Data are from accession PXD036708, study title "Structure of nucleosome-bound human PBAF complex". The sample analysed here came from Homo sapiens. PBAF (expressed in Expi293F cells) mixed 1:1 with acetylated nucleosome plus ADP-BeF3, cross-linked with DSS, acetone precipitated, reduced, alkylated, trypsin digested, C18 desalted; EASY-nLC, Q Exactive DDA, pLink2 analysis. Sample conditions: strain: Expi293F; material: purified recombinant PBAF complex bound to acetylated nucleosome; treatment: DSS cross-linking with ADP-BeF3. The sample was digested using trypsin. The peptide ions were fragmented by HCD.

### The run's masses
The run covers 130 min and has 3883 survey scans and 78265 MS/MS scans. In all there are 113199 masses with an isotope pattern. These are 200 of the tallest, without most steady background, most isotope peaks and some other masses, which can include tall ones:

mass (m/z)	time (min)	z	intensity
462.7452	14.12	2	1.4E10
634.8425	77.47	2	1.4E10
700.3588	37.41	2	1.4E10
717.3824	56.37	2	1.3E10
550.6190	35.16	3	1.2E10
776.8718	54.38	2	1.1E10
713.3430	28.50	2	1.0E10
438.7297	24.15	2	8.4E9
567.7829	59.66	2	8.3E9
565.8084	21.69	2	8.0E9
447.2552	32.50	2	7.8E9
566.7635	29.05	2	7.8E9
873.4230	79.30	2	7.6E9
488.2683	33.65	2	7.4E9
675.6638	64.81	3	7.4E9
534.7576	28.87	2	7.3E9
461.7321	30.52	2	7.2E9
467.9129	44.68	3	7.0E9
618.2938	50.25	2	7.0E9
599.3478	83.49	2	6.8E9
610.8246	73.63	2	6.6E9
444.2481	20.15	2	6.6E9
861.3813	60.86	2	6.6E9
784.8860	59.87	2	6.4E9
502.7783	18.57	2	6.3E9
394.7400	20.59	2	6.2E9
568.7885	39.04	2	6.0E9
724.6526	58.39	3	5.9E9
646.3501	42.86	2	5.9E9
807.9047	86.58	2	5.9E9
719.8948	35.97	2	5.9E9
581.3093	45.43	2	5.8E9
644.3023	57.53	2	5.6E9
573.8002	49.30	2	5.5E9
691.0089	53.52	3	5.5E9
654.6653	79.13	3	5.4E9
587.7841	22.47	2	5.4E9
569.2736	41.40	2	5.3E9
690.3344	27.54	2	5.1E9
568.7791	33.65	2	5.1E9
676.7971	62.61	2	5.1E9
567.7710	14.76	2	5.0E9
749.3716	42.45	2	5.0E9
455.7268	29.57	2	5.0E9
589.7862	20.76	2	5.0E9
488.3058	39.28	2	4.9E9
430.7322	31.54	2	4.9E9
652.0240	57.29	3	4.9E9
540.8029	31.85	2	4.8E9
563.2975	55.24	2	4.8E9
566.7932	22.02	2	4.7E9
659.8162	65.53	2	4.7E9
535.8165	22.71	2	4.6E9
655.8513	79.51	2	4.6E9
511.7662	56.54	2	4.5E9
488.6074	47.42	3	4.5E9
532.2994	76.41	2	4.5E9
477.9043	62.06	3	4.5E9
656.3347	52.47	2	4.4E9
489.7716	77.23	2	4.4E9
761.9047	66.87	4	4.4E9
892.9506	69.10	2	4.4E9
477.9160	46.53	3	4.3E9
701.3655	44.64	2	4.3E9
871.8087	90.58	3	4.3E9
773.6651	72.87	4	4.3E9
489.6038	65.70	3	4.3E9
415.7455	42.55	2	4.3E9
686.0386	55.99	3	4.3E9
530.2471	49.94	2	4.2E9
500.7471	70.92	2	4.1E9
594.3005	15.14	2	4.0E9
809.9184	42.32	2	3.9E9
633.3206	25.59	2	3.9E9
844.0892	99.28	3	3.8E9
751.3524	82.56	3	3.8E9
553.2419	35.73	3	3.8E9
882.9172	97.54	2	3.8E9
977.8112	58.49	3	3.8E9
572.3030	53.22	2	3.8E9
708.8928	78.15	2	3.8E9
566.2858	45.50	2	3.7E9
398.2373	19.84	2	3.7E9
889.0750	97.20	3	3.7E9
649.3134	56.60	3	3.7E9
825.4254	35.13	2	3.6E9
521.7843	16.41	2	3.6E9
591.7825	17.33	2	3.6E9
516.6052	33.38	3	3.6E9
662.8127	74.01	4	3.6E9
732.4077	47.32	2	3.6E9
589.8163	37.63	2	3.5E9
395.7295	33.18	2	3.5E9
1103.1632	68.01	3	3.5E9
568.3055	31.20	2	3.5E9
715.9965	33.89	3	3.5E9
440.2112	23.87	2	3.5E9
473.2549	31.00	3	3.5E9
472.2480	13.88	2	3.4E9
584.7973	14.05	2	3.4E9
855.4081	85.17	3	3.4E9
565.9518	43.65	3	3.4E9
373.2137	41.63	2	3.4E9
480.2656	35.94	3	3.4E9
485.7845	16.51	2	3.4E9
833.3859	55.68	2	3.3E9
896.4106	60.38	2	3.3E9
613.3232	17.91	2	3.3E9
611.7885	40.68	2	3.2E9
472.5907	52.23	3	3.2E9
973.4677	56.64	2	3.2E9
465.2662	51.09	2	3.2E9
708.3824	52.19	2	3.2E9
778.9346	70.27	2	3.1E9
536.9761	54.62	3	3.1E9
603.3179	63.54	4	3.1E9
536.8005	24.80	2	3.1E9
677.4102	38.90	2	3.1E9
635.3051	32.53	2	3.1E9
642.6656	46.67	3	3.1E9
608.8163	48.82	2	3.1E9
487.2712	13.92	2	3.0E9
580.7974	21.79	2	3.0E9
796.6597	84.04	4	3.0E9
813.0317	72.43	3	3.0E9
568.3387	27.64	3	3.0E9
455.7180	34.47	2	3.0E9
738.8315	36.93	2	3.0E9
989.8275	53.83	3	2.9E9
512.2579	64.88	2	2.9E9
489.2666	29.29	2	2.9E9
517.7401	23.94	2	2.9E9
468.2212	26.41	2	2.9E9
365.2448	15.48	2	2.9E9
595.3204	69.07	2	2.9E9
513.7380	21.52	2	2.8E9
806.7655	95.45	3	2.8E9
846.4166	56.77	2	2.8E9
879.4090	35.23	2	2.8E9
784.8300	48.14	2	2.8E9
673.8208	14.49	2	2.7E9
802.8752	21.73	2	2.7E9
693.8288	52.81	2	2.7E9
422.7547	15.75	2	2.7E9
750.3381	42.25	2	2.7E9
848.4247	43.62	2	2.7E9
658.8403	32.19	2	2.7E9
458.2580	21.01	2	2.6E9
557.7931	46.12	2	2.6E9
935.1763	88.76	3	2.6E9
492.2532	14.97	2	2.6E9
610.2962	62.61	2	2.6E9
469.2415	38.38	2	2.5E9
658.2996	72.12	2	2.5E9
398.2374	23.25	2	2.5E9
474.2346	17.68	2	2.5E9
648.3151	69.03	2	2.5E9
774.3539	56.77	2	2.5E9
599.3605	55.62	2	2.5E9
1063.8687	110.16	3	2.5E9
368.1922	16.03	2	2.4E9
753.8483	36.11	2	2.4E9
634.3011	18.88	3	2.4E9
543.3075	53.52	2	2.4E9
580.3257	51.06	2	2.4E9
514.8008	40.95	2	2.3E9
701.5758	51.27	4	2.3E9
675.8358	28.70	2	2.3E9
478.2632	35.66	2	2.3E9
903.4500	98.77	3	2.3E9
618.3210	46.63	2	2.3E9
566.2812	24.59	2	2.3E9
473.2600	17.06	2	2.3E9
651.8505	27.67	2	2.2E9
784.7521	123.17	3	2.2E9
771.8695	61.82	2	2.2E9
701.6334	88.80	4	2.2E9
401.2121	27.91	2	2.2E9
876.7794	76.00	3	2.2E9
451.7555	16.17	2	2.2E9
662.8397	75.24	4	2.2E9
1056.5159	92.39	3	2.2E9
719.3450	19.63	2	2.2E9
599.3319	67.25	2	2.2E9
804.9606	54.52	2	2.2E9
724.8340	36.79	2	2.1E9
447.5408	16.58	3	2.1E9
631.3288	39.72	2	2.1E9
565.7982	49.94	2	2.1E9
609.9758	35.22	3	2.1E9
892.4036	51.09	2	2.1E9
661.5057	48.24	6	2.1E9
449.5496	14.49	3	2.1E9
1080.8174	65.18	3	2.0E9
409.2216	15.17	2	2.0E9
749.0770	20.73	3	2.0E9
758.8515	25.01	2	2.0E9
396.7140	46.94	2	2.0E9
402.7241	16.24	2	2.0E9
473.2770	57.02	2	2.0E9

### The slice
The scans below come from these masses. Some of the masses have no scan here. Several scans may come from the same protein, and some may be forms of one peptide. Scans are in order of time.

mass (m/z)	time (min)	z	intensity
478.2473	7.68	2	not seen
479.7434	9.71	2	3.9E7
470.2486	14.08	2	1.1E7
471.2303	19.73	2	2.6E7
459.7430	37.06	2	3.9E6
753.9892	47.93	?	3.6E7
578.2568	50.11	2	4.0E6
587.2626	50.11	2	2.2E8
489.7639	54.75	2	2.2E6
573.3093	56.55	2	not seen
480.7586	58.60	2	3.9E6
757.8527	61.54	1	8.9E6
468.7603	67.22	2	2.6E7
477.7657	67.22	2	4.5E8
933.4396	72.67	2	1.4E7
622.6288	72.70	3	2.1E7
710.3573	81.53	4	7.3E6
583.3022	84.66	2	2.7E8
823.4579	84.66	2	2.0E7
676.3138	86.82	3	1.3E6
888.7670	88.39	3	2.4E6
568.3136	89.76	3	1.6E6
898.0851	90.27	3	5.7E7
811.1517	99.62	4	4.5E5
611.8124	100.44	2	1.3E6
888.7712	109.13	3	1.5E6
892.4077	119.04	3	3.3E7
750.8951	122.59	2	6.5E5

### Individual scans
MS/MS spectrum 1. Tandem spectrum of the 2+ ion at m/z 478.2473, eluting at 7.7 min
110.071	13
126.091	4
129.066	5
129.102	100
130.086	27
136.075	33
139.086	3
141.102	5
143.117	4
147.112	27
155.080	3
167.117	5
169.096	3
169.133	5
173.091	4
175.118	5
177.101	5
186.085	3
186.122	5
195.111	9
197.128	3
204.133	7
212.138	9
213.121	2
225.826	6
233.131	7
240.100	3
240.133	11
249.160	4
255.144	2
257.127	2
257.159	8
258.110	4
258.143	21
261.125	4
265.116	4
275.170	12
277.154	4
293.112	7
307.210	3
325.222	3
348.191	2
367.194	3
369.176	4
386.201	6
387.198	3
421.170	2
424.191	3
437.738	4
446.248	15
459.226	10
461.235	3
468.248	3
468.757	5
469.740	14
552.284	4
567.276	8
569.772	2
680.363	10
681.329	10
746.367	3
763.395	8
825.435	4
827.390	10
Peptide call: KM(ox)IYEQK
Match confidence: confident
Next best: none
Ion assignments: 147.11 is y1 +K, 275.17 is y2 +Q, 567.28 is y4 +YE, 680.36 is y5 +I, 827.39 is y6 +M(ox), 552.28 is b4, 681.33 is b5 +E, 129.10 is y1-H2O, 130.09 is y1-NH3, 257.16 is y2-H2O, 258.14 is y2-NH3, 386.20 is y3-H2O, 763.40 is y6-CH4SO, 212.14 is b2-CH4SO, 325.22 is b3-CH4SO, 446.25 is precursor-CH4SO++, 469.74 is precursor-NH3++, 421.17 is YEQ internal, 424.19 is M(ox)IY internal, 136.08 is imm. Y

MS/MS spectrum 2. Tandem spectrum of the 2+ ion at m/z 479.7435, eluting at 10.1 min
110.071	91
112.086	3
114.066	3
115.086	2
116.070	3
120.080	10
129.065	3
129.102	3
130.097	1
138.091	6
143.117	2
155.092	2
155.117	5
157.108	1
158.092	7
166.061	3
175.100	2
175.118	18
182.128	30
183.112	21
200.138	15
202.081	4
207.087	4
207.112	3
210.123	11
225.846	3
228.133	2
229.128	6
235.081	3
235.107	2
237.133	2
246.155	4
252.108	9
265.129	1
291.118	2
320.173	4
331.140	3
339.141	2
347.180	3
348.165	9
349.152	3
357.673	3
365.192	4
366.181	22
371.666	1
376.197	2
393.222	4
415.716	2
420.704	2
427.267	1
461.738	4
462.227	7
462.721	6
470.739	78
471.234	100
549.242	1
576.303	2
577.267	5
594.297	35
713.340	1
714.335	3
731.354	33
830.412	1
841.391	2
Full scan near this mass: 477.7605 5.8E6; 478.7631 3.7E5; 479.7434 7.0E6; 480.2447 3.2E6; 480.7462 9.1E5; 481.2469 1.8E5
Peptide call: QVHNSFAR
Match confidence: confident
Next best: none
Ion assignments: 175.12 is y1 +R, 246.16 is y2 +A, 393.22 is y3 +F, 594.30 is y5 +NS, 731.35 is y6 +H, 366.18 is y6++, 415.72 is y7++ +V, 228.13 is b2 +QV, 365.19 is b3 +H, 713.34 is b6 +NSF, 157.11 is y1-H2O, 158.09 is y1-NH3, 229.13 is y2-NH3, 376.20 is y3-NH3, 577.27 is y5-NH3, 714.34 is y6-NH3, 210.12 is b2-H2O, 347.18 is b3-H2O, 348.17 is b3-NH3, 549.24 is b5-NH3, 200.14 is a2, 470.74 is precursor-H2O++, 471.23 is precursor-NH3++, 202.08 is NS internal, 207.11 is SF-CO internal, 235.11 is SF internal, 237.13 is VH internal, 252.11 is HN internal, 331.14 is NSF-H2O internal, 339.14 is HNS internal, 349.15 is NSF internal, 110.07 is imm. H, 112.09 is imm. R-NH3, 120.08 is imm. F

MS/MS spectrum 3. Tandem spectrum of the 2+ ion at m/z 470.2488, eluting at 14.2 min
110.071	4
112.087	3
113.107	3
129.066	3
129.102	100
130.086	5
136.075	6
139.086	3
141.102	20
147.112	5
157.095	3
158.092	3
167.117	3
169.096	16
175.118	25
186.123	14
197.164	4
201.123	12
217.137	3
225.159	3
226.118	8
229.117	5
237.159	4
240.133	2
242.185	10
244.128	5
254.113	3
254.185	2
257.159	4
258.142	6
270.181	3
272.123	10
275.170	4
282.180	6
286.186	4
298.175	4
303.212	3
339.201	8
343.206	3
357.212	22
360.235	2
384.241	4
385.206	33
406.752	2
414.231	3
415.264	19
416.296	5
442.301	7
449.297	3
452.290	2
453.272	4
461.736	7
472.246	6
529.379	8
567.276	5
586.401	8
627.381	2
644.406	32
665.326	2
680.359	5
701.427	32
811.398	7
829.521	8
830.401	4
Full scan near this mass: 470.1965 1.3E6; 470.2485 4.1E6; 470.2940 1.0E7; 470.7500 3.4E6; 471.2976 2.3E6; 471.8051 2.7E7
Relative to scan 1, the neutral mass is about 16.00 Da lighter. The peaks in common include scan 1's y1, y2, y4 and y5. Shifted by that mass: that scan's b5 to 665.33, y6 to 811.40.
Peptide call: KMIYEQK
Match confidence: fairly confident
Next best: none
Ion assignments: 147.11 is y1 +K, 275.17 is y2 +Q, 567.28 is y4 +YE, 680.36 is y5 +I, 811.40 is y6 +M, 665.33 is b5, 129.10 is y1-H2O, 130.09 is y1-NH3, 257.16 is y2-H2O, 258.14 is y2-NH3, 461.74 is precursor-NH3++, 136.08 is imm. Y

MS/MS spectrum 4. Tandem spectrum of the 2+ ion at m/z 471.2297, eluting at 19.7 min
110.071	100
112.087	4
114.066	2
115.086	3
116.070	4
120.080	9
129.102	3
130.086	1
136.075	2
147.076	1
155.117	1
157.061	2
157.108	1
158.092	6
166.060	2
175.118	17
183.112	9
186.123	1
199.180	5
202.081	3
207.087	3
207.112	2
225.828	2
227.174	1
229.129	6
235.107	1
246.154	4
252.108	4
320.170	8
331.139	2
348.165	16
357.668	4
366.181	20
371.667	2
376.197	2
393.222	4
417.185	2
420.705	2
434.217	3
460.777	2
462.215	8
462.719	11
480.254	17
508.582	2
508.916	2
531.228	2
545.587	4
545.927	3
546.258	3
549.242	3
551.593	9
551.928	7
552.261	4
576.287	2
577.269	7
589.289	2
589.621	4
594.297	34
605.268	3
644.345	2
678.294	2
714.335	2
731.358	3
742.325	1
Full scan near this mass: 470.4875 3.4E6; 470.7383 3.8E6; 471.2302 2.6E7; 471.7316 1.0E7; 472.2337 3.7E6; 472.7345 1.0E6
Relative to scan 2, the neutral mass is about 17.03 Da lighter. Recurring here: that scan's y1, y2, y3, y5, y6 and y6++. Moved by the same mass: scan 2's b3 to 348.17.
Peptide call: (pyro)-QVHNSFAR
Match confidence: confident
Next best: none
Ion assignments: 175.12 is y1 +R, 246.15 is y2 +A, 393.22 is y3 +F, 480.25 is y4 +S, 594.30 is y5 +N, 731.36 is y6 +H, 366.18 is y6++, 348.17 is b3 +(pyro)-QVH, 549.24 is b5 +NS, 157.11 is y1-H2O, 158.09 is y1-NH3, 229.13 is y2-NH3, 376.20 is y3-NH3, 576.29 is y5-H2O, 577.27 is y5-NH3, 714.34 is y6-NH3, 357.67 is y6-NH3++, 331.14 is b3-NH3, 531.23 is b5-H2O, 678.29 is b6-H2O, 183.11 is a2, 320.17 is a3, 462.72 is precursor-NH3++, 202.08 is NS internal, 207.11 is SF-CO internal, 235.11 is SF internal, 252.11 is HN internal, 110.07 is imm. H, 112.09 is imm. R-NH3, 120.08 is imm. F

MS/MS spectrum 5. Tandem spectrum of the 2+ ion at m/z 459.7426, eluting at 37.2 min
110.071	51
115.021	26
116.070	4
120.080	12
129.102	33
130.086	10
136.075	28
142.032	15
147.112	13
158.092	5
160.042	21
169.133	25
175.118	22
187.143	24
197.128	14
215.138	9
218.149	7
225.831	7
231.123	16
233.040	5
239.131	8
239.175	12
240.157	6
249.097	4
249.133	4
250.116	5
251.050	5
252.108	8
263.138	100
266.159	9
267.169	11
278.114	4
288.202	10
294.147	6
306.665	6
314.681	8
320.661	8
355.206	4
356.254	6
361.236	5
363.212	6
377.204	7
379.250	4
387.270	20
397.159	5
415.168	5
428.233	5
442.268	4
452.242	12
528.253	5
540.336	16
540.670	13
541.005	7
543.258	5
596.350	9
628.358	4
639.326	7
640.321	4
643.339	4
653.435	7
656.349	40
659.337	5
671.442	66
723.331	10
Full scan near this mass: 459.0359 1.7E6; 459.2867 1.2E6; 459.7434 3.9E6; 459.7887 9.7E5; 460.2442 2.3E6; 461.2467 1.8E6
Peptide call: KHNYLPF
Match confidence: fairly confident
Next best: none
Ion assignments: 263.14 is y2 +PF, 266.16 is b2 +KH, 543.26 is b4 +NY, 656.35 is b5 +L, 377.20 is b6++ +P, 249.13 is b2-NH3, 639.33 is b5-NH3, 628.36 is a5, 415.17 is HNY internal, 528.25 is HNYL internal, 110.07 is imm. H, 120.08 is imm. F, 136.08 is imm. Y

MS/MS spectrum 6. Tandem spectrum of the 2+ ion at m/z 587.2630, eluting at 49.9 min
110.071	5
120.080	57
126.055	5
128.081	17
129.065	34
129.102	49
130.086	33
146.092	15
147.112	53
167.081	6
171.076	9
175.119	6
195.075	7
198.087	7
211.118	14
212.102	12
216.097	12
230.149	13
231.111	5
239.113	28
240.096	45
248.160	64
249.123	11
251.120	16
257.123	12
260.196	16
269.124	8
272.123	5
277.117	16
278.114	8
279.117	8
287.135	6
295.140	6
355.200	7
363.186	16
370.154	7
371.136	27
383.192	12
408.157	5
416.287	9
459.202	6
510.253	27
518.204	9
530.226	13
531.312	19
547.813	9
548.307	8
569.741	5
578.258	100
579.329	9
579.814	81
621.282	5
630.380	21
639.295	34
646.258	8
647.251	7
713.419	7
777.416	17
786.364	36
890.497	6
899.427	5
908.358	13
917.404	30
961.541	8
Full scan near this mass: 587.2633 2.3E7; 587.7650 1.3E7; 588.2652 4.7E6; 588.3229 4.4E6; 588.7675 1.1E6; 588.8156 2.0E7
Peptide call: QQMFEFDTK
Match confidence: confident
Next best: none
Ion assignments: 147.11 is y1 +K, 248.16 is y2 +T, 363.19 is y3 +D, 510.25 is y4 +F, 639.30 is y5 +E, 786.36 is y6 +F, 917.40 is y7 +M, 459.20 is y7++, 257.12 is b2 +QQ, 129.10 is y1-H2O, 130.09 is y1-NH3, 230.15 is y2-H2O, 621.28 is y5-H2O, 239.11 is b2-H2O, 240.10 is b2-NH3, 370.15 is b3-H2O, 371.14 is b3-NH3, 518.20 is b4-NH3, 646.26 is b5-H2O, 647.25 is b5-NH3, 908.36 is b7-H2O, 578.26 is precursor-H2O++, 249.12 is FE-CO internal, 251.12 is MF-CO internal, 277.12 is FE internal, 279.12 is MF internal, 408.16 is MFE internal, 120.08 is imm. F

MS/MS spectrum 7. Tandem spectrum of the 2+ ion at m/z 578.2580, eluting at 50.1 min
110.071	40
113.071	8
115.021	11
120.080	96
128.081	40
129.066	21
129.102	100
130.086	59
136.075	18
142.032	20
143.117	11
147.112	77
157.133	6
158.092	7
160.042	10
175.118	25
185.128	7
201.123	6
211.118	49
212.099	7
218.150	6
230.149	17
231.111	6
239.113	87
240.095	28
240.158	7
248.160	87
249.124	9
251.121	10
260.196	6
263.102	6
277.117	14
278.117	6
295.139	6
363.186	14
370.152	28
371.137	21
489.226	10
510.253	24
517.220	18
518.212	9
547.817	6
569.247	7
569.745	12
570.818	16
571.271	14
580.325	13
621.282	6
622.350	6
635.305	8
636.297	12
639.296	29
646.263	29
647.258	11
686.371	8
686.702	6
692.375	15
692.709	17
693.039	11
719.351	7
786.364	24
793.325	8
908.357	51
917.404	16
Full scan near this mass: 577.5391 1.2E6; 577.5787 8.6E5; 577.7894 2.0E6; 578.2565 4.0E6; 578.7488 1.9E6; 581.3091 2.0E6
Peptide call: not identified

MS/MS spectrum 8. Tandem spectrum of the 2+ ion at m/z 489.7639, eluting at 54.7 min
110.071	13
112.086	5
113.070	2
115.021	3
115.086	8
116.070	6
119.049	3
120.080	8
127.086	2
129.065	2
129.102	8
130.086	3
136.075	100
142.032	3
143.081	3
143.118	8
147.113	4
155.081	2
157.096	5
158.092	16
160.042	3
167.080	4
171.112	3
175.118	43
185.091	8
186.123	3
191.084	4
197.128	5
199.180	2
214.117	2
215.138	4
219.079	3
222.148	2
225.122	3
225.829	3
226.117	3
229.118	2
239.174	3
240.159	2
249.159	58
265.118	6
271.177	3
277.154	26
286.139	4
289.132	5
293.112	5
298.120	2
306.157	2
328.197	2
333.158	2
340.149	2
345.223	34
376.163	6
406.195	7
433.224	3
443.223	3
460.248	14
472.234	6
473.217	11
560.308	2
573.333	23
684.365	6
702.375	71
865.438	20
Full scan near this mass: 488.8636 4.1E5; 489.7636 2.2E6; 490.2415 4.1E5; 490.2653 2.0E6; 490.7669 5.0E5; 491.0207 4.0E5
Peptide call: LYELDGLR
Match confidence: confident
Next best: none
Ion assignments: 175.12 is y1 +R, 345.22 is y3 +GL, 460.25 is y4 +D, 573.33 is y5 +L, 702.38 is y6 +E, 865.44 is y7 +Y, 433.22 is y7++, 277.15 is b2 +LY, 406.20 is b3 +E, 158.09 is y1-NH3, 271.18 is y2-NH3, 328.20 is y3-NH3, 443.22 is y4-NH3, 684.37 is y6-H2O, 249.16 is a2, 143.12 is GL-CO internal, 171.11 is GL internal, 229.12 is LD internal, 265.12 is YE-CO internal, 286.14 is LDG internal, 293.11 is YE internal, 112.09 is imm. R-NH3, 136.08 is imm. Y

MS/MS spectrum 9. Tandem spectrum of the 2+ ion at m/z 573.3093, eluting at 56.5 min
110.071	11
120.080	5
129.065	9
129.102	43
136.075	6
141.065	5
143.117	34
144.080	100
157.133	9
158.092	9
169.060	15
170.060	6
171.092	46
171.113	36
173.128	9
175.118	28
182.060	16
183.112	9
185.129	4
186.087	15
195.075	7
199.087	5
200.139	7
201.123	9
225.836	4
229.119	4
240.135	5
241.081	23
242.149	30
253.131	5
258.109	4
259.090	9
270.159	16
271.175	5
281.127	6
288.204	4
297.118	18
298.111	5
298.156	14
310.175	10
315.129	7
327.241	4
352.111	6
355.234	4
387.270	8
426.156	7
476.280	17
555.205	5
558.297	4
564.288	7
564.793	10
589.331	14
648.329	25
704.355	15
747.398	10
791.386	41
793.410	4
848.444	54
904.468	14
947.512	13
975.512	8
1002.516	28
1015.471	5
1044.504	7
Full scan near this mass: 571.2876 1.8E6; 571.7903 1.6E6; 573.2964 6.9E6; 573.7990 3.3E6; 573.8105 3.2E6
Peptide call: GLALSN(deam)SDVIR
Match confidence: confident
Next best: none
Ion assignments: 175.12 is y1 +R, 288.20 is y2 +I, 387.27 is y3 +V, 589.33 is y5 +SD, 704.36 is y6 +N(deam), 791.39 is y7 +S, 904.47 is y8 +L, 975.51 is y9 +A, 171.11 is b2 +GL, 242.15 is b3 +A, 355.23 is b4 +L, 158.09 is y1-NH3, 271.18 is y2-NH3, 143.12 is a2, 564.79 is precursor-NH3++

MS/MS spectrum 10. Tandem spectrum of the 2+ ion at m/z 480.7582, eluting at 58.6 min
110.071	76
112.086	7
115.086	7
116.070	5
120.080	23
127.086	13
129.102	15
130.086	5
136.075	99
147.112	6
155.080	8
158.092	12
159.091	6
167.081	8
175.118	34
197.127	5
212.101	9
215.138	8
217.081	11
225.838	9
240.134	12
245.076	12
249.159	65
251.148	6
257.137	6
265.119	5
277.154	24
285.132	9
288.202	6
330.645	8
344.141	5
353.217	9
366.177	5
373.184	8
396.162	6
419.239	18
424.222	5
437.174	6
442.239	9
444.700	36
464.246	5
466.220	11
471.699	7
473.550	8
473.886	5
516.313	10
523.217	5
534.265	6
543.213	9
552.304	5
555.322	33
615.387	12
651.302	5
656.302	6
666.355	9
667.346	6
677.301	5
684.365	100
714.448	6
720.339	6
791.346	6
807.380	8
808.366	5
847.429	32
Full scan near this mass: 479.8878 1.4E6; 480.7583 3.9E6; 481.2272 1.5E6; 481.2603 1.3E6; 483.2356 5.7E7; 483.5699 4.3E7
Relative to scan 8, the neutral mass is about 18.01 Da lighter. Recurring here: scan 8's b2 and y1. Moved by the same mass, divided by the ion's charge: scan 8's y4 to 442.24, y5 to 555.32, y6 to 684.37, y7 to 847.43, y7++ to 424.22.
Peptide call: LYELD(-h2o)GLR
Match confidence: fairly confident
Next best: none
Ion assignments: 175.12 is y1 +R, 288.20 is y2 +L, 442.24 is y4 +D(-h2o)G, 555.32 is y5 +L, 684.37 is y6 +E, 847.43 is y7 +Y, 424.22 is y7++, 277.15 is b2 +LY, 158.09 is y1-NH3, 666.36 is y6-H2O, 249.16 is a2, 112.09 is imm. R-NH3, 136.08 is imm. Y

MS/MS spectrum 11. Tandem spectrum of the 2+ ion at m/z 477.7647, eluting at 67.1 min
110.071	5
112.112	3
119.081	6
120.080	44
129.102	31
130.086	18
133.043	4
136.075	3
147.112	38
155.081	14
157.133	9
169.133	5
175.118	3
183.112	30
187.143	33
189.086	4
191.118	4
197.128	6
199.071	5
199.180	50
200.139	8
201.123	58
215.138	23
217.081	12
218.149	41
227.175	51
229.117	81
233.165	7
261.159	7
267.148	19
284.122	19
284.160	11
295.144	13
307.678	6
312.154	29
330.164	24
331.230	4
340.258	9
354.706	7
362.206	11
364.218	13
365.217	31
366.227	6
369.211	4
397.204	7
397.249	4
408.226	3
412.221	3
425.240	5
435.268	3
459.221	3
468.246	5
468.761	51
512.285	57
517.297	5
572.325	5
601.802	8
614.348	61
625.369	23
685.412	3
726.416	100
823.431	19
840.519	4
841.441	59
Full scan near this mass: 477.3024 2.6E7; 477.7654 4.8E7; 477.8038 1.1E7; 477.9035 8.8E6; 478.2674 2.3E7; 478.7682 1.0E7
Peptide call: LDTIFFAK
Match confidence: confident
Next best: none
Ion assignments: 147.11 is y1 +K, 218.15 is y2 +A, 365.22 is y3 +F, 512.29 is y4 +F, 625.37 is y5 +I, 726.42 is y6 +T, 841.44 is y7 +D, 229.12 is b2 +LD, 330.16 is b3 +T, 129.10 is y1-H2O, 130.09 is y1-NH3, 200.14 is y2-H2O, 354.71 is y6-H2O++, 823.43 is y7-H2O, 412.22 is y7-H2O++, 312.15 is b3-H2O, 425.24 is b4-H2O, 201.12 is a2, 468.76 is precursor-H2O++, 187.14 is TI-CO internal, 189.09 is DT-CO internal, 197.13 is TI-H2O internal, 199.07 is DT-H2O internal, 215.14 is TI internal, 217.08 is DT internal, 233.17 is IF-CO internal, 261.16 is IF internal, 267.15 is FF-CO internal, 295.14 is FF internal, 362.21 is TIF internal, 408.23 is IFF internal, 120.08 is imm. F

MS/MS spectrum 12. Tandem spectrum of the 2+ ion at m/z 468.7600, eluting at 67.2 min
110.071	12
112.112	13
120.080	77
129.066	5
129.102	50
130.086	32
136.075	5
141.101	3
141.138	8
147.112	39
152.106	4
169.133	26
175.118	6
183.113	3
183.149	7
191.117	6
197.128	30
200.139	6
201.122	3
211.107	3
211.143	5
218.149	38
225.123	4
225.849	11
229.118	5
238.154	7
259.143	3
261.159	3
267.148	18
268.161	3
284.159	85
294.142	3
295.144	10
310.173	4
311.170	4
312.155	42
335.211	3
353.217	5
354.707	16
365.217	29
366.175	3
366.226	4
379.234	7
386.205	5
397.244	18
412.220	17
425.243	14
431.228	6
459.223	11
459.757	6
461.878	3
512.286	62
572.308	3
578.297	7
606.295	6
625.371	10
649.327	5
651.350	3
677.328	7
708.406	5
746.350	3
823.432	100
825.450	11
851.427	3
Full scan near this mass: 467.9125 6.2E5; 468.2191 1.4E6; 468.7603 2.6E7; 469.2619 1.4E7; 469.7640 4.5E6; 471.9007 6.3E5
Relative to scan 11, the neutral mass is about 18.01 Da lighter. Shared peaks include that scan's b2, y1, y2, y3, y4 and y5. Shifted by that mass: that scan's b3 to 312.16, y6 to 708.41, y7 to 823.43.
Peptide call: LDT(-h2o)IFFAK
Match confidence: fairly confident
Next best: none
Ion assignments: 147.11 is y1 +K, 218.15 is y2 +A, 365.22 is y3 +F, 512.29 is y4 +F, 625.37 is y5 +I, 708.41 is y6 +T(-h2o), 354.71 is y6++, 823.43 is y7 +D, 412.22 is y7++, 229.12 is b2 +LD, 312.16 is b3 +T(-h2o), 572.31 is b5 +IF, 129.10 is y1-H2O, 130.09 is y1-NH3, 200.14 is y2-H2O, 211.11 is b2-H2O, 294.14 is b3-H2O, 201.12 is a2, 284.16 is a3, 459.76 is precursor-H2O++, 169.13 is T(-h2o)I-CO internal, 197.13 is T(-h2o)I internal, 261.16 is IF internal, 267.15 is FF-CO internal, 295.14 is FF internal, 459.22 is DT(-h2o)IF internal, 120.08 is imm. F

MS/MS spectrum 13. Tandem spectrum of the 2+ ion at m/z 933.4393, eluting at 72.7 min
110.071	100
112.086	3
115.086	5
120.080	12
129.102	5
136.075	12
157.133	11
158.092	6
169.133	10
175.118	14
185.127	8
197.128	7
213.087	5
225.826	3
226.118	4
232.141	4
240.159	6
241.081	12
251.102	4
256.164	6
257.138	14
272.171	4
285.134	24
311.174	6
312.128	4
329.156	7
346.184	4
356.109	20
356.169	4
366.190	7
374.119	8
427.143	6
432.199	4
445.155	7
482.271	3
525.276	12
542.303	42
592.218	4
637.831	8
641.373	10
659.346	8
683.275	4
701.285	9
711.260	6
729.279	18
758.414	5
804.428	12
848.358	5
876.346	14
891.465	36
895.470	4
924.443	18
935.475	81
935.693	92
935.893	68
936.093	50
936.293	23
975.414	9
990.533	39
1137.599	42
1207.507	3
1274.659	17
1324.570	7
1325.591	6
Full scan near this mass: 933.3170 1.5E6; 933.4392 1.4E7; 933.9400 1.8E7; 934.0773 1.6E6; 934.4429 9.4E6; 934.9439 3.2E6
Peptide call: EEDAFHFVSYVPVNGR
Match confidence: confident
Next best: none
Ion assignments: 175.12 is y1 +R, 232.14 is y2 +G, 346.18 is y3 +N, 542.30 is y5 +PV, 641.37 is y6 +V, 804.43 is y7 +Y, 891.47 is y8 +S, 990.53 is y9 +V, 1137.60 is y10 +F, 1274.66 is y11 +H, 637.83 is y11++, 374.12 is b3 +EED, 445.16 is b4 +A, 592.22 is b5 +F, 729.28 is b6 +H, 876.35 is b7 +F, 975.41 is b8 +V, 1324.57 is b11 +SYV, 158.09 is y1-NH3, 329.16 is y3-NH3, 525.28 is y5-NH3, 241.08 is b2-H2O, 356.11 is b3-H2O, 427.14 is b4-H2O, 711.26 is b6-H2O, 1207.51 is b10-H2O, 701.29 is a6, 848.36 is a7, 924.44 is precursor-H2O++, 169.13 is VP-CO internal, 197.13 is VP internal, 251.10 is SY internal, 257.14 is FH-CO internal, 285.13 is FH internal, 356.17 is AFH internal, 432.20 is FHF internal, 110.07 is imm. H, 112.09 is imm. R-NH3, 120.08 is imm. F, 136.08 is imm. Y

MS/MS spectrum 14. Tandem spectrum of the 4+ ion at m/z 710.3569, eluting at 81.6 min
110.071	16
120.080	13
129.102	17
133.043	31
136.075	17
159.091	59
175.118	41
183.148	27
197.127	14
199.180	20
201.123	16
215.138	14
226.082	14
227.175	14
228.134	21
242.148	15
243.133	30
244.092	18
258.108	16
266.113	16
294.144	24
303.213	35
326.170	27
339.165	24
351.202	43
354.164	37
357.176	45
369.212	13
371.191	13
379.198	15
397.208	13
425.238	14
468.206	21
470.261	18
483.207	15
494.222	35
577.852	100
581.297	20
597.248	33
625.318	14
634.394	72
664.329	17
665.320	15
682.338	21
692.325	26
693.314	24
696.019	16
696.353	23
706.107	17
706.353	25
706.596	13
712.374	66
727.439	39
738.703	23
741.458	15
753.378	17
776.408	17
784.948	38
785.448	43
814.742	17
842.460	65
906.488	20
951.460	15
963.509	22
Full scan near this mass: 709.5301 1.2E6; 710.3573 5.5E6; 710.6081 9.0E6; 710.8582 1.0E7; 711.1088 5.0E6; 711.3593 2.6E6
Peptide call: EGPIDLGAC(cam)NQDDWISAVRPVIEKR
Match confidence: confident
Next best: none
Ion assignments: 175.12 is y1 +R, 303.21 is y2 +K, 741.46 is y6, 577.85 is y10++, 634.39 is y11++ +I, 727.44 is y12++ +W, 784.95 is y13++ +D, 842.46 is y14++ +D, 906.49 is y15++ +Q, 963.51 is y16++ +N, 696.02 is y17+++ +C(cam), 738.70 is y19+++ +GA, 814.74 is y21+++ +DL, 397.21 is b4, 625.32 is b6 +DL, 682.34 is b7 +G, 753.38 is b8 +A, 266.11 is b3-H2O, 379.20 is b4-H2O, 494.22 is b5-H2O, 664.33 is b7-H2O, 369.21 is a4, 706.11 is precursor-NH3++++, 197.13 is PV internal, 201.12 is IS internal, 215.14 is IE-CO internal, 242.15 is LGA internal, 243.13 is IE internal, 244.09 is QD internal, 326.17 is PID internal, 357.18 is DLGA internal, 133.04 is imm. C(cam), 159.09 is imm. W, 696.35 is y17+++ iso1, 706.35 is precursor-NH3++++ iso1, 785.45 is y13++ iso1

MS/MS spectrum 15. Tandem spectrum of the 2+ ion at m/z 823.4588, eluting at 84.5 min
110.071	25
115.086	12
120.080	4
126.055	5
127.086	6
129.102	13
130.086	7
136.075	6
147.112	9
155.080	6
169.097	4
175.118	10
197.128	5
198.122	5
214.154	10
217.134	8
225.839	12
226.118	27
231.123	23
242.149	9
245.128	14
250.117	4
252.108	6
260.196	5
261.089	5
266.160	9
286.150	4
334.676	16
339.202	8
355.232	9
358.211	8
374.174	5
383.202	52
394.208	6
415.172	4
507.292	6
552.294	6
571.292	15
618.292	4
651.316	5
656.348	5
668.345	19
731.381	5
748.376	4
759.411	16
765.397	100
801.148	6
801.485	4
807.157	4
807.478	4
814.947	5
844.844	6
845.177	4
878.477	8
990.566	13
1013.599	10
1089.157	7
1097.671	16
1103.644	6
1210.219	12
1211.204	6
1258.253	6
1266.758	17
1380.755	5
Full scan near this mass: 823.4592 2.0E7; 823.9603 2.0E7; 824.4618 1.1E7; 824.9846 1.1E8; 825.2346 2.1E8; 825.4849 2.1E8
Relative to scan 5, the neutral mass is about 727.43 Da heavier. The peaks in common include that scan's b2 and b5. Shifted by that mass: that scan's y2 to 990.57 (y8 here).
Peptide call: KHNYLPFIMELLK
Match confidence: confident
Next best: none
Ion assignments: 147.11 is y1 +K, 260.20 is y2 +L, 990.57 is y8, 1103.64 is y9 +L, 1380.76 is y11 +NY, 759.41 is y12++ +H, 266.16 is b2 +KH, 656.35 is b5 +NYL, 129.10 is y1-H2O, 130.09 is y1-NH3, 814.95 is precursor-NH3++, 110.07 is imm. H, 120.08 is imm. F, 136.08 is imm. Y

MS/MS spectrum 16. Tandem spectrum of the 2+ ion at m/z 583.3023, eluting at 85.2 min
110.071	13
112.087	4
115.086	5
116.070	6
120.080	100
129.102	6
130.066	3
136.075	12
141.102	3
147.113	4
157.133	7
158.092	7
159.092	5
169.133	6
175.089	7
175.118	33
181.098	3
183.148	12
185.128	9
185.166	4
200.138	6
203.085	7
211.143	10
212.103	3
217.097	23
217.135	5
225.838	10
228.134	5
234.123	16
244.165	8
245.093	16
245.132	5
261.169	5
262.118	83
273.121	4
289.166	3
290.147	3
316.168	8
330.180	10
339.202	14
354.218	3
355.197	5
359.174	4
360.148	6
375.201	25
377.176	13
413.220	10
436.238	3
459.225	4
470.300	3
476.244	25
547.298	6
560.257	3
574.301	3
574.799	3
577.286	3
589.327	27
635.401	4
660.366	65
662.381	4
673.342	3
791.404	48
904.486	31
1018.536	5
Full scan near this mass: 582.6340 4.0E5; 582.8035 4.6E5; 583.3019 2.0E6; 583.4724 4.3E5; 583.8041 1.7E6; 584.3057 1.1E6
Peptide call: FNLMAIVSDR
Match confidence: confident
Next best: none
Ion assignments: 175.12 is y1 +R, 290.15 is y2 +D, 377.18 is y3 +S, 476.24 is y4 +V, 589.33 is y5 +I, 660.37 is y6 +A, 791.40 is y7 +M, 904.49 is y8 +L, 1018.54 is y9 +N, 262.12 is b2 +FN, 375.20 is b3 +L, 158.09 is y1-NH3, 273.12 is y2-NH3, 360.15 is y3-NH3, 245.09 is b2-NH3, 560.26 is b5-NH3, 673.34 is b6-NH3, 234.12 is a2, 574.30 is precursor-H2O++, 157.13 is AI-CO internal, 175.09 is MA-CO internal, 185.13 is AI internal, 200.14 is NL-CO internal, 203.09 is MA internal, 217.14 is LM-CO internal, 228.13 is NL internal, 245.13 is LM internal, 316.17 is LMA internal, 359.17 is NLM internal, 112.09 is imm. R-NH3, 120.08 is imm. F, 574.80 is precursor-H2O++ iso1

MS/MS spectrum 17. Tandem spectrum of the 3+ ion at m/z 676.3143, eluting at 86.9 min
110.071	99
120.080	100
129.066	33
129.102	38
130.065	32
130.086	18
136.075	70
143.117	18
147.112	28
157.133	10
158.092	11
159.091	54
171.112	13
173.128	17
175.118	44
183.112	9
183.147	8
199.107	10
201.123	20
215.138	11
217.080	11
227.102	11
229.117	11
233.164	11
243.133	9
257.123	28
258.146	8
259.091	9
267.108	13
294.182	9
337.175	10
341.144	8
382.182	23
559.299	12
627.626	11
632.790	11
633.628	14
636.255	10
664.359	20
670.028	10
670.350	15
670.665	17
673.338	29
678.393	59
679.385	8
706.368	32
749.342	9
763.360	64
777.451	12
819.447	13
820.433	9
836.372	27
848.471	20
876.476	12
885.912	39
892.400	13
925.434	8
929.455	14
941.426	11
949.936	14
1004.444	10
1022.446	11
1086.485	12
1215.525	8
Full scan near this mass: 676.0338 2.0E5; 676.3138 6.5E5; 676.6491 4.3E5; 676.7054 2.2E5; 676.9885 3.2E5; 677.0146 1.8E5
Peptide call: GAQVEEIWSLEPENFEK + a sodium ion in place of a proton (+21.982 Da) (site open)
Match confidence: fairly confident
Next best: none
Ion assignments: 147.11 is y1 +K, 763.36 is y6, 382.18 is y6++, 892.40 is y7 +E, 836.37 is y13++, 885.91 is y14++ +V, 949.94 is y15++ +Q, 633.63 is y15+++, 129.07 is b2 +GA, 257.12 is b3 +Q, 636.26 is b6 +VEE(na), 749.34 is b7 +I, 1022.45 is b9 +WS, 129.10 is y1-H2O, 130.09 is y1-NH3, 258.15 is y2-H2O, 941.43 is y15-NH3++, 1004.44 is b9-H2O, 341.14 is PEN internal, 120.08 is imm. F, 159.09 is imm. W

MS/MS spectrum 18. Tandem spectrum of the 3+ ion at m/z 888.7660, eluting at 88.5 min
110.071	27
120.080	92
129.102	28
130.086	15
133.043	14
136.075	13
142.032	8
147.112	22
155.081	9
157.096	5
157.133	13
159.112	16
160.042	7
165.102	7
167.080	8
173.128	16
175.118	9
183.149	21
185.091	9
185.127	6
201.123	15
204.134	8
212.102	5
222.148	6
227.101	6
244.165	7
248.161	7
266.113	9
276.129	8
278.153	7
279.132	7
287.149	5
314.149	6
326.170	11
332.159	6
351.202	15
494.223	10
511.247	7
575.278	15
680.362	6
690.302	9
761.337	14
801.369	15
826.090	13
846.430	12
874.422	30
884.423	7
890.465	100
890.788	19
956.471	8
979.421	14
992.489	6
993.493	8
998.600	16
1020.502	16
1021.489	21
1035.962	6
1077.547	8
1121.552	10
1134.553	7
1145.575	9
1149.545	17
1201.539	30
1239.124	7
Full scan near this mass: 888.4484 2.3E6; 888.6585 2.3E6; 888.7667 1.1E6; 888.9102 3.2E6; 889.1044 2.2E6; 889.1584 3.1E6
Peptide call: EGPIDLGAC(cam)NQD(-h2o)DWISAVRPVIEK
Match confidence: doubtful
Next best: EGPIDLGAC(cam)NQDD(-h2o)WISAVRPVIEK (doubtful)
These differ only in where the modification sits.
Ion assignments, taking the likeliest candidate: 147.11 is y1 +K, 998.60 is y9, 956.47 is y16++, 1020.50 is y18++ +GA, 1134.55 is y20++ +DL, 129.10 is y1-H2O, 130.09 is y1-NH3, 266.11 is b3-H2O, 494.22 is b5-H2O, 133.04 is imm. C(cam)

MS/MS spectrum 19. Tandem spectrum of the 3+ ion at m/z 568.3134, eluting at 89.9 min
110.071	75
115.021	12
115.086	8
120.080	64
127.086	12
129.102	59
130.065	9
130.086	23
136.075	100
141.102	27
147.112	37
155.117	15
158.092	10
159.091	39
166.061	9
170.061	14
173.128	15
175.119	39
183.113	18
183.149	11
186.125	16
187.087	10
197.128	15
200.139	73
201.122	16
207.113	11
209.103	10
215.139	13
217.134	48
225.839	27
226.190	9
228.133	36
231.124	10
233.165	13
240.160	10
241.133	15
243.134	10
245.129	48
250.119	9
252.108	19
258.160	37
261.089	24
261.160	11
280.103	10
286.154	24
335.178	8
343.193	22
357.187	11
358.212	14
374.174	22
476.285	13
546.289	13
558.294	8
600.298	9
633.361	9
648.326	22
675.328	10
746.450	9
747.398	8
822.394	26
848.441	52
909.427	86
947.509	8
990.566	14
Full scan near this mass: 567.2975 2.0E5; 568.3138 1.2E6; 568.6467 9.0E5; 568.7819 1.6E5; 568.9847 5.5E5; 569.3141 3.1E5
Peptide call: K(cam)HNYLPFIMELLK
Match confidence: doubtful
Next best: (cam)-KHNYLPFIMELLK (doubtful); KH(cam)NYLPFIMELLK (doubtful)
These differ only in where the modification sits.
Ion assignments, taking the likeliest candidate: 147.11 is y1 +K, 633.36 is y5, 746.45 is y6 +I, 990.57 is y8 +PF, 600.30 is b4, 357.19 is b5++ +L, 129.10 is y1-H2O, 130.09 is y1-NH3, 358.21 is LPF internal, 374.17 is IME internal, 110.07 is imm. H, 120.08 is imm. F, 136.08 is imm. Y

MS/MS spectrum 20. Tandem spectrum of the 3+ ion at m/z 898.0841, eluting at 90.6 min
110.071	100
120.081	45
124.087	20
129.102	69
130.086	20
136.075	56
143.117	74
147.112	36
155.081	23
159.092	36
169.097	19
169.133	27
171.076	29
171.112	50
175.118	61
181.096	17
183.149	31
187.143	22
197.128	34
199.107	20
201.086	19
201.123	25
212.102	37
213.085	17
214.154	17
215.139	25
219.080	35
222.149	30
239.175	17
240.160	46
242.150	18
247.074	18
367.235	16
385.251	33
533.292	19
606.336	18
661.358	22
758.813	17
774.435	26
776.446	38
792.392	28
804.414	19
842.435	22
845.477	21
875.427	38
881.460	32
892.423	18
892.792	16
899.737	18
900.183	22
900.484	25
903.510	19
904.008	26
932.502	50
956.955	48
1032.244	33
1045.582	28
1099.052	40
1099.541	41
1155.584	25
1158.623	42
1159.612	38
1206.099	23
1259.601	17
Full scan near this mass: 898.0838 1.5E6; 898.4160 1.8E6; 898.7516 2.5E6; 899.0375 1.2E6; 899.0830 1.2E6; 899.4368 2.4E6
Peptide call: QLAEEPMDTDQGNSMLSAIQSEVAK
Match confidence: fairly confident
Next best: none
Ion assignments: 147.11 is y1 +K, 533.29 is y5, 661.36 is y6 +Q, 774.44 is y7 +I, 845.48 is y8 +A, 932.50 is y9 +S, 1045.58 is y10 +L, 242.15 is b2 +QL, 129.10 is y1-H2O, 130.09 is y1-NH3, 201.12 is y2-NH3, 1158.62 is y11-H2O, 1159.61 is y11-NH3, 214.15 is a2

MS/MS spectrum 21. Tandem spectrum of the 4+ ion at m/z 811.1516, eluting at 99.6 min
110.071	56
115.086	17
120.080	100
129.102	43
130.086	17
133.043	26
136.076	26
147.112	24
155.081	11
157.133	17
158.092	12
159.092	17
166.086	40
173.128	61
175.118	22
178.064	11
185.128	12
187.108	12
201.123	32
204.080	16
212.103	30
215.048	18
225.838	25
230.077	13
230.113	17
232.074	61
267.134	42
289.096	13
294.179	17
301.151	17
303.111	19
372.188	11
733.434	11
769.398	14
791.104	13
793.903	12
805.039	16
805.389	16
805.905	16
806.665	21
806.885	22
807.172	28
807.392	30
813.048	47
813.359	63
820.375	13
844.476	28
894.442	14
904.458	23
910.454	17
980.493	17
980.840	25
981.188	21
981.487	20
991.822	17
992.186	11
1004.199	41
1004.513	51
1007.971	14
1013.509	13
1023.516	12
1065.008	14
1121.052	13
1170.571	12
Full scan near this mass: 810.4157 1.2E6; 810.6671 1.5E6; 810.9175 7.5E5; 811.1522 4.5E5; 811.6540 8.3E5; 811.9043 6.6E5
Peptide call: AC(cam)ATQAIVSVLLNC(cam)THQDVHLGETLSEFK
Match confidence: fairly confident
Next best: none
Ion assignments: 147.11 is y1 +K, 294.18 is y2 +F, 910.45 is y8, 1023.52 is y9 +L, 1007.97 is y17++, 1121.05 is y19++ +LL, 1170.57 is y20++ +V, 980.49 is y26+++, 1004.20 is y27+++ +A, 232.07 is b2 +AC(cam), 303.11 is b3 +A, 129.10 is y1-H2O, 130.09 is y1-NH3, 204.08 is a2, 806.67 is precursor-H2O++++, 806.89 is precursor-NH3++++, 301.15 is ATQ internal, 372.19 is ATQA internal, 110.07 is imm. H, 120.08 is imm. F, 133.04 is imm. C(cam)

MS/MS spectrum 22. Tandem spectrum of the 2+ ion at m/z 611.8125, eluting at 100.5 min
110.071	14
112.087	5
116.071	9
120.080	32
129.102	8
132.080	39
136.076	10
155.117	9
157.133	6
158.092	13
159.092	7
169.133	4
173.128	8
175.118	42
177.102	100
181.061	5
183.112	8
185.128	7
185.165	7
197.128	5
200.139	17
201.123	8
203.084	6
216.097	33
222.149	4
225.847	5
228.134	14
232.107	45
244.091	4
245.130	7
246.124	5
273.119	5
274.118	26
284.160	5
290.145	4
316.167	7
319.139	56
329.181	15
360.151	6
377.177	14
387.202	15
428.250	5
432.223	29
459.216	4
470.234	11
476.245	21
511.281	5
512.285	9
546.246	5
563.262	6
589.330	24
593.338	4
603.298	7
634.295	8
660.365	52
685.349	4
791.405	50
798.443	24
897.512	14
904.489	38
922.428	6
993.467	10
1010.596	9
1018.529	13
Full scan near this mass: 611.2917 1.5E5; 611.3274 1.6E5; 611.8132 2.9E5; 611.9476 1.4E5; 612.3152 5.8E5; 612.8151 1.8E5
Compared with scan 16, the neutral mass is about 57.02 Da heavier. Recurring here: that scan's y2, y3, y4, y5, y6, y7, y8 and y9. Shifted by that mass: scan 16's b2 to 319.14, b3 to 432.22.
Peptide call: (cam)-FNLMAIVSDR
Match confidence: fairly confident
Next best: none
Ion assignments: 175.12 is y1 +R, 290.15 is y2 +D, 377.18 is y3 +S, 476.25 is y4 +V, 589.33 is y5 +I, 660.37 is y6 +A, 791.41 is y7 +M, 904.49 is y8 +L, 1018.53 is y9 +N, 319.14 is b2 +(cam)-FN, 432.22 is b3 +L, 563.26 is b4 +M, 634.30 is b5 +A, 158.09 is y1-NH3, 273.12 is y2-NH3, 360.15 is y3-NH3, 459.22 is y4-NH3, 387.20 is y7-H2O++, 177.10 is a1, 603.30 is precursor-NH3++, 157.13 is AI-CO internal, 185.13 is AI internal, 200.14 is NL-CO internal, 203.08 is MA internal, 228.13 is NL internal, 245.13 is LM internal, 316.17 is LMA internal, 112.09 is imm. R-NH3, 120.08 is imm. F

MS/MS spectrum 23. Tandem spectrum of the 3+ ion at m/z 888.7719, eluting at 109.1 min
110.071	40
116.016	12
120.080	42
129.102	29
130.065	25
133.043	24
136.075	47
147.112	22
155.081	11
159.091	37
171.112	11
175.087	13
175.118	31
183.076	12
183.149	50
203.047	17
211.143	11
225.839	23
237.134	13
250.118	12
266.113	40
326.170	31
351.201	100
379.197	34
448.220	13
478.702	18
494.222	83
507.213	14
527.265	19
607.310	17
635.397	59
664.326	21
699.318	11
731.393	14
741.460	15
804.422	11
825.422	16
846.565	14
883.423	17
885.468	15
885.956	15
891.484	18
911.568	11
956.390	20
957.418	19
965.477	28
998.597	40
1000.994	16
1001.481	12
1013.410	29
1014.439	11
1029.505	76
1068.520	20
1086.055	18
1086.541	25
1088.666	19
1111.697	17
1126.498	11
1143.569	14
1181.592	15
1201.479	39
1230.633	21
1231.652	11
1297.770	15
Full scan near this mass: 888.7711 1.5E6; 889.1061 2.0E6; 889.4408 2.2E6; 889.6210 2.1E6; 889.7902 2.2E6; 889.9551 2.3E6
Peptide call: (pyro)-EGPIDLGAC(cam)NQDDWISAVRPVIEK
Match confidence: leaning
Next best: none
Ion assignments: 147.11 is y1 +K, 741.46 is y6, 911.57 is y8 +AV, 998.60 is y9 +S, 1111.70 is y10 +I, 1297.77 is y11 +W, 885.47 is y15++, 965.48 is y16++ +C(cam), 1000.99 is y17++ +A, 1029.51 is y18++ +G, 1086.06 is y19++ +L, 1143.57 is y20++ +D, 266.11 is b3 +(pyro)-EGP, 379.20 is b4 +I, 494.22 is b5 +D, 607.31 is b6 +L, 664.33 is b7 +G, 129.10 is y1-H2O, 351.20 is a4, 326.17 is PID internal, 133.04 is imm. C(cam), 159.09 is imm. W

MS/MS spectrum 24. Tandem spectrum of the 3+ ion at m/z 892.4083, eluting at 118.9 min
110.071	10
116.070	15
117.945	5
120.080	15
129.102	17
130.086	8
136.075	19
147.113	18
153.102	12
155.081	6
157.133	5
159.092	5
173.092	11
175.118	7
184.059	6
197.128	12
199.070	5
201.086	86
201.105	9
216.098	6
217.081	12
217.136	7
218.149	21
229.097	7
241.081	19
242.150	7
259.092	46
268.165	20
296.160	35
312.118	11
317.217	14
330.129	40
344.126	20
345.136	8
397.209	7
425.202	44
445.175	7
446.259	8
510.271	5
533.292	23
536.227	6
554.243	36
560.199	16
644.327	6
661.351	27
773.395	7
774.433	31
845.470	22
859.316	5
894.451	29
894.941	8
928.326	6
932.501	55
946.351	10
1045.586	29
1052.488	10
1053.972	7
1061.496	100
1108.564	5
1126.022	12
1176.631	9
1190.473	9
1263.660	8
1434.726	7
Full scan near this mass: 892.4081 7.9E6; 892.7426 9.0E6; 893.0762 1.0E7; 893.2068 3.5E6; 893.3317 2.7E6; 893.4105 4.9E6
Relative to scan 20, this peptide measures about 17.03 Da lighter. Recurring here: that scan's y1, y5, y6, y7, y8, y9 and y10.
Peptide call: (pyro)-QLAEEPMDTDQGNSMLSAIQSEVAK
Match confidence: confident
Next best: none
Ion assignments: 147.11 is y1 +K, 218.15 is y2 +A, 317.22 is y3 +V, 446.26 is y4 +E, 533.29 is y5 +S, 661.35 is y6 +Q, 774.43 is y7 +I, 845.47 is y8 +A, 932.50 is y9 +S, 1045.59 is y10 +L, 1176.63 is y11 +M, 1263.66 is y12 +S, 1434.73 is y14 +GN, 1061.50 is y20++, 1126.02 is y21++ +E, 296.16 is b3 +(pyro)-QLA, 425.20 is b4 +E, 554.24 is b5 +E, 129.10 is y1-H2O, 130.09 is y1-NH3, 644.33 is y6-NH3, 1052.49 is y20-H2O++, 197.13 is a2, 268.17 is a3, 397.21 is a4, 173.09 is AE-CO internal, 199.07 is DT-H2O internal, 201.09 is AE internal, 216.10 is QS internal, 217.08 is DT internal, 241.08 is EE-H2O internal, 242.15 is IQ internal, 259.09 is EE internal, 312.12 is AEE-H2O internal, 330.13 is AEE internal, 344.13 is PMD internal, 445.18 is PMDT internal, 560.20 is PMDTD internal

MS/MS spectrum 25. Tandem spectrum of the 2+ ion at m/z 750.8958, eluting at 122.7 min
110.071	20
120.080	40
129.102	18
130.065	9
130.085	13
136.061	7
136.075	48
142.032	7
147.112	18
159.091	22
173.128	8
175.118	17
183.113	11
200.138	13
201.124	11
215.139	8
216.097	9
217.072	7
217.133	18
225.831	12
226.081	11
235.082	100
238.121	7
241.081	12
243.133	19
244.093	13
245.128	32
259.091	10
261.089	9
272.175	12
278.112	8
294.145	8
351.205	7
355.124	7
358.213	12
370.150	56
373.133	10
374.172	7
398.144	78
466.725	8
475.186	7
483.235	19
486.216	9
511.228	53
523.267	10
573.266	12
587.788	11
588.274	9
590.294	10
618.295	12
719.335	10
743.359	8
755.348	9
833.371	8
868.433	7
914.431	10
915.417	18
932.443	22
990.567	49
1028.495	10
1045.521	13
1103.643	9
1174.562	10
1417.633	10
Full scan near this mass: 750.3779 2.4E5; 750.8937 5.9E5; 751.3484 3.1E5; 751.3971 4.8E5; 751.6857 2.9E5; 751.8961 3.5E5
Compared with scan 15, this peptide measures about 145.13 Da lighter. The peaks in common include scan 15's y1, y8 and y9. Moved by the same mass: that scan's b5 to 511.23 (b4 here).
Peptide call: HN(-nh3)YLPFIMELLK
Match confidence: leaning
Next best: none
Ion assignments: 147.11 is y1 +K, 990.57 is y8, 1103.64 is y9 +L, 235.08 is b2 +HN(-nh3), 398.14 is b3 +Y, 511.23 is b4 +L, 755.35 is b6 +PF, 868.43 is b7 +I, 129.10 is y1-H2O, 130.09 is y1-NH3, 217.07 is b2-H2O, 370.15 is a3, 483.24 is a4, 215.14 is EL-CO internal, 217.13 is PF-CO internal, 243.13 is EL internal, 245.13 is PF internal, 261.09 is ME internal, 358.21 is LPF internal, 374.17 is N(-nh3)YL internal, 618.30 is PFIME internal, 110.07 is imm. H, 120.08 is imm. F, 136.08 is imm. Y

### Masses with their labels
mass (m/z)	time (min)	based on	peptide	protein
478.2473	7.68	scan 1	KM(ox)IYEQK	UCHL5
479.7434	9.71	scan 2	QVHNSFAR	UCHL5
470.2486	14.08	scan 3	KMIYEQK	UCHL5
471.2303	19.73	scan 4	(pyro)-QVHNSFAR	UCHL5
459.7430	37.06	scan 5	KHNYLPF	UCHL5
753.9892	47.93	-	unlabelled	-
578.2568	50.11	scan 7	unlabelled	-
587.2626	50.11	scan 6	QQMFEFDTK	UCHL5
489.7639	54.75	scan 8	LYELDGLR	UCHL5
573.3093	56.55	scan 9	GLALSN(deam)SDVIR	UCHL5
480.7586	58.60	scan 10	LYELD(-h2o)GLR	UCHL5
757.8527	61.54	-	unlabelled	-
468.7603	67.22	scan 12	LDT(-h2o)IFFAK	UCHL5
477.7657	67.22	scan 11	LDTIFFAK	UCHL5
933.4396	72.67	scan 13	EEDAFHFVSYVPVNGR	UCHL5
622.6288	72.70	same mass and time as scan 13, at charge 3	EEDAFHFVSYVPVNGR	UCHL5
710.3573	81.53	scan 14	EGPIDLGAC(cam)NQDDWISAVRPVIEKR	UCHL5
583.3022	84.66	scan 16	FNLMAIVSDR	UCHL5
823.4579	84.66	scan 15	KHNYLPFIMELLK	UCHL5
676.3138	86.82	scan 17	GAQVEEIWSLEPENFEK with a sodium ion in place of a proton (+21.982 Da); the site is not settled	UCHL5
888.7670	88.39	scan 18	EGPIDLGAC(cam)NQD(-h2o)DWISAVRPVIEK (only a guess)	UCHL5, if the peptide is right
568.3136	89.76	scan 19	K(cam)HNYLPFIMELLK (only a guess)	UCHL5, if the peptide is right
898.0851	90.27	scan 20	QLAEEPMDTDQGNSMLSAIQSEVAK	a variant or close relative of UCHL5
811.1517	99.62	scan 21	AC(cam)ATQAIVSVLLNC(cam)THQDVHLGETLSEFK	UCHL5
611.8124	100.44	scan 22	(cam)-FNLMAIVSDR	UCHL5
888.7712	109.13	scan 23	(pyro)-EGPIDLGAC(cam)NQDDWISAVRPVIEK (uncertain)	UCHL5, if the peptide is right
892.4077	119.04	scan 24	(pyro)-QLAEEPMDTDQGNSMLSAIQSEVAK	a variant or close relative of UCHL5
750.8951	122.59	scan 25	HN(-nh3)YLPFIMELLK (uncertain)	UCHL5, if the peptide is right

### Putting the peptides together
- Scans 1, 2, 3, 4, 5, 6, 8, 9, 10, 11, 12, 13, 14, 15, 16, 17, 20, 21, 22 and 24: 14 peptides of Ubiquitin carboxyl-terminal hydrolase isozyme L5 (UCHL5, Q9Y5K5) or of its close relatives. Scans 18, 19, 23 and 25 may belong here too.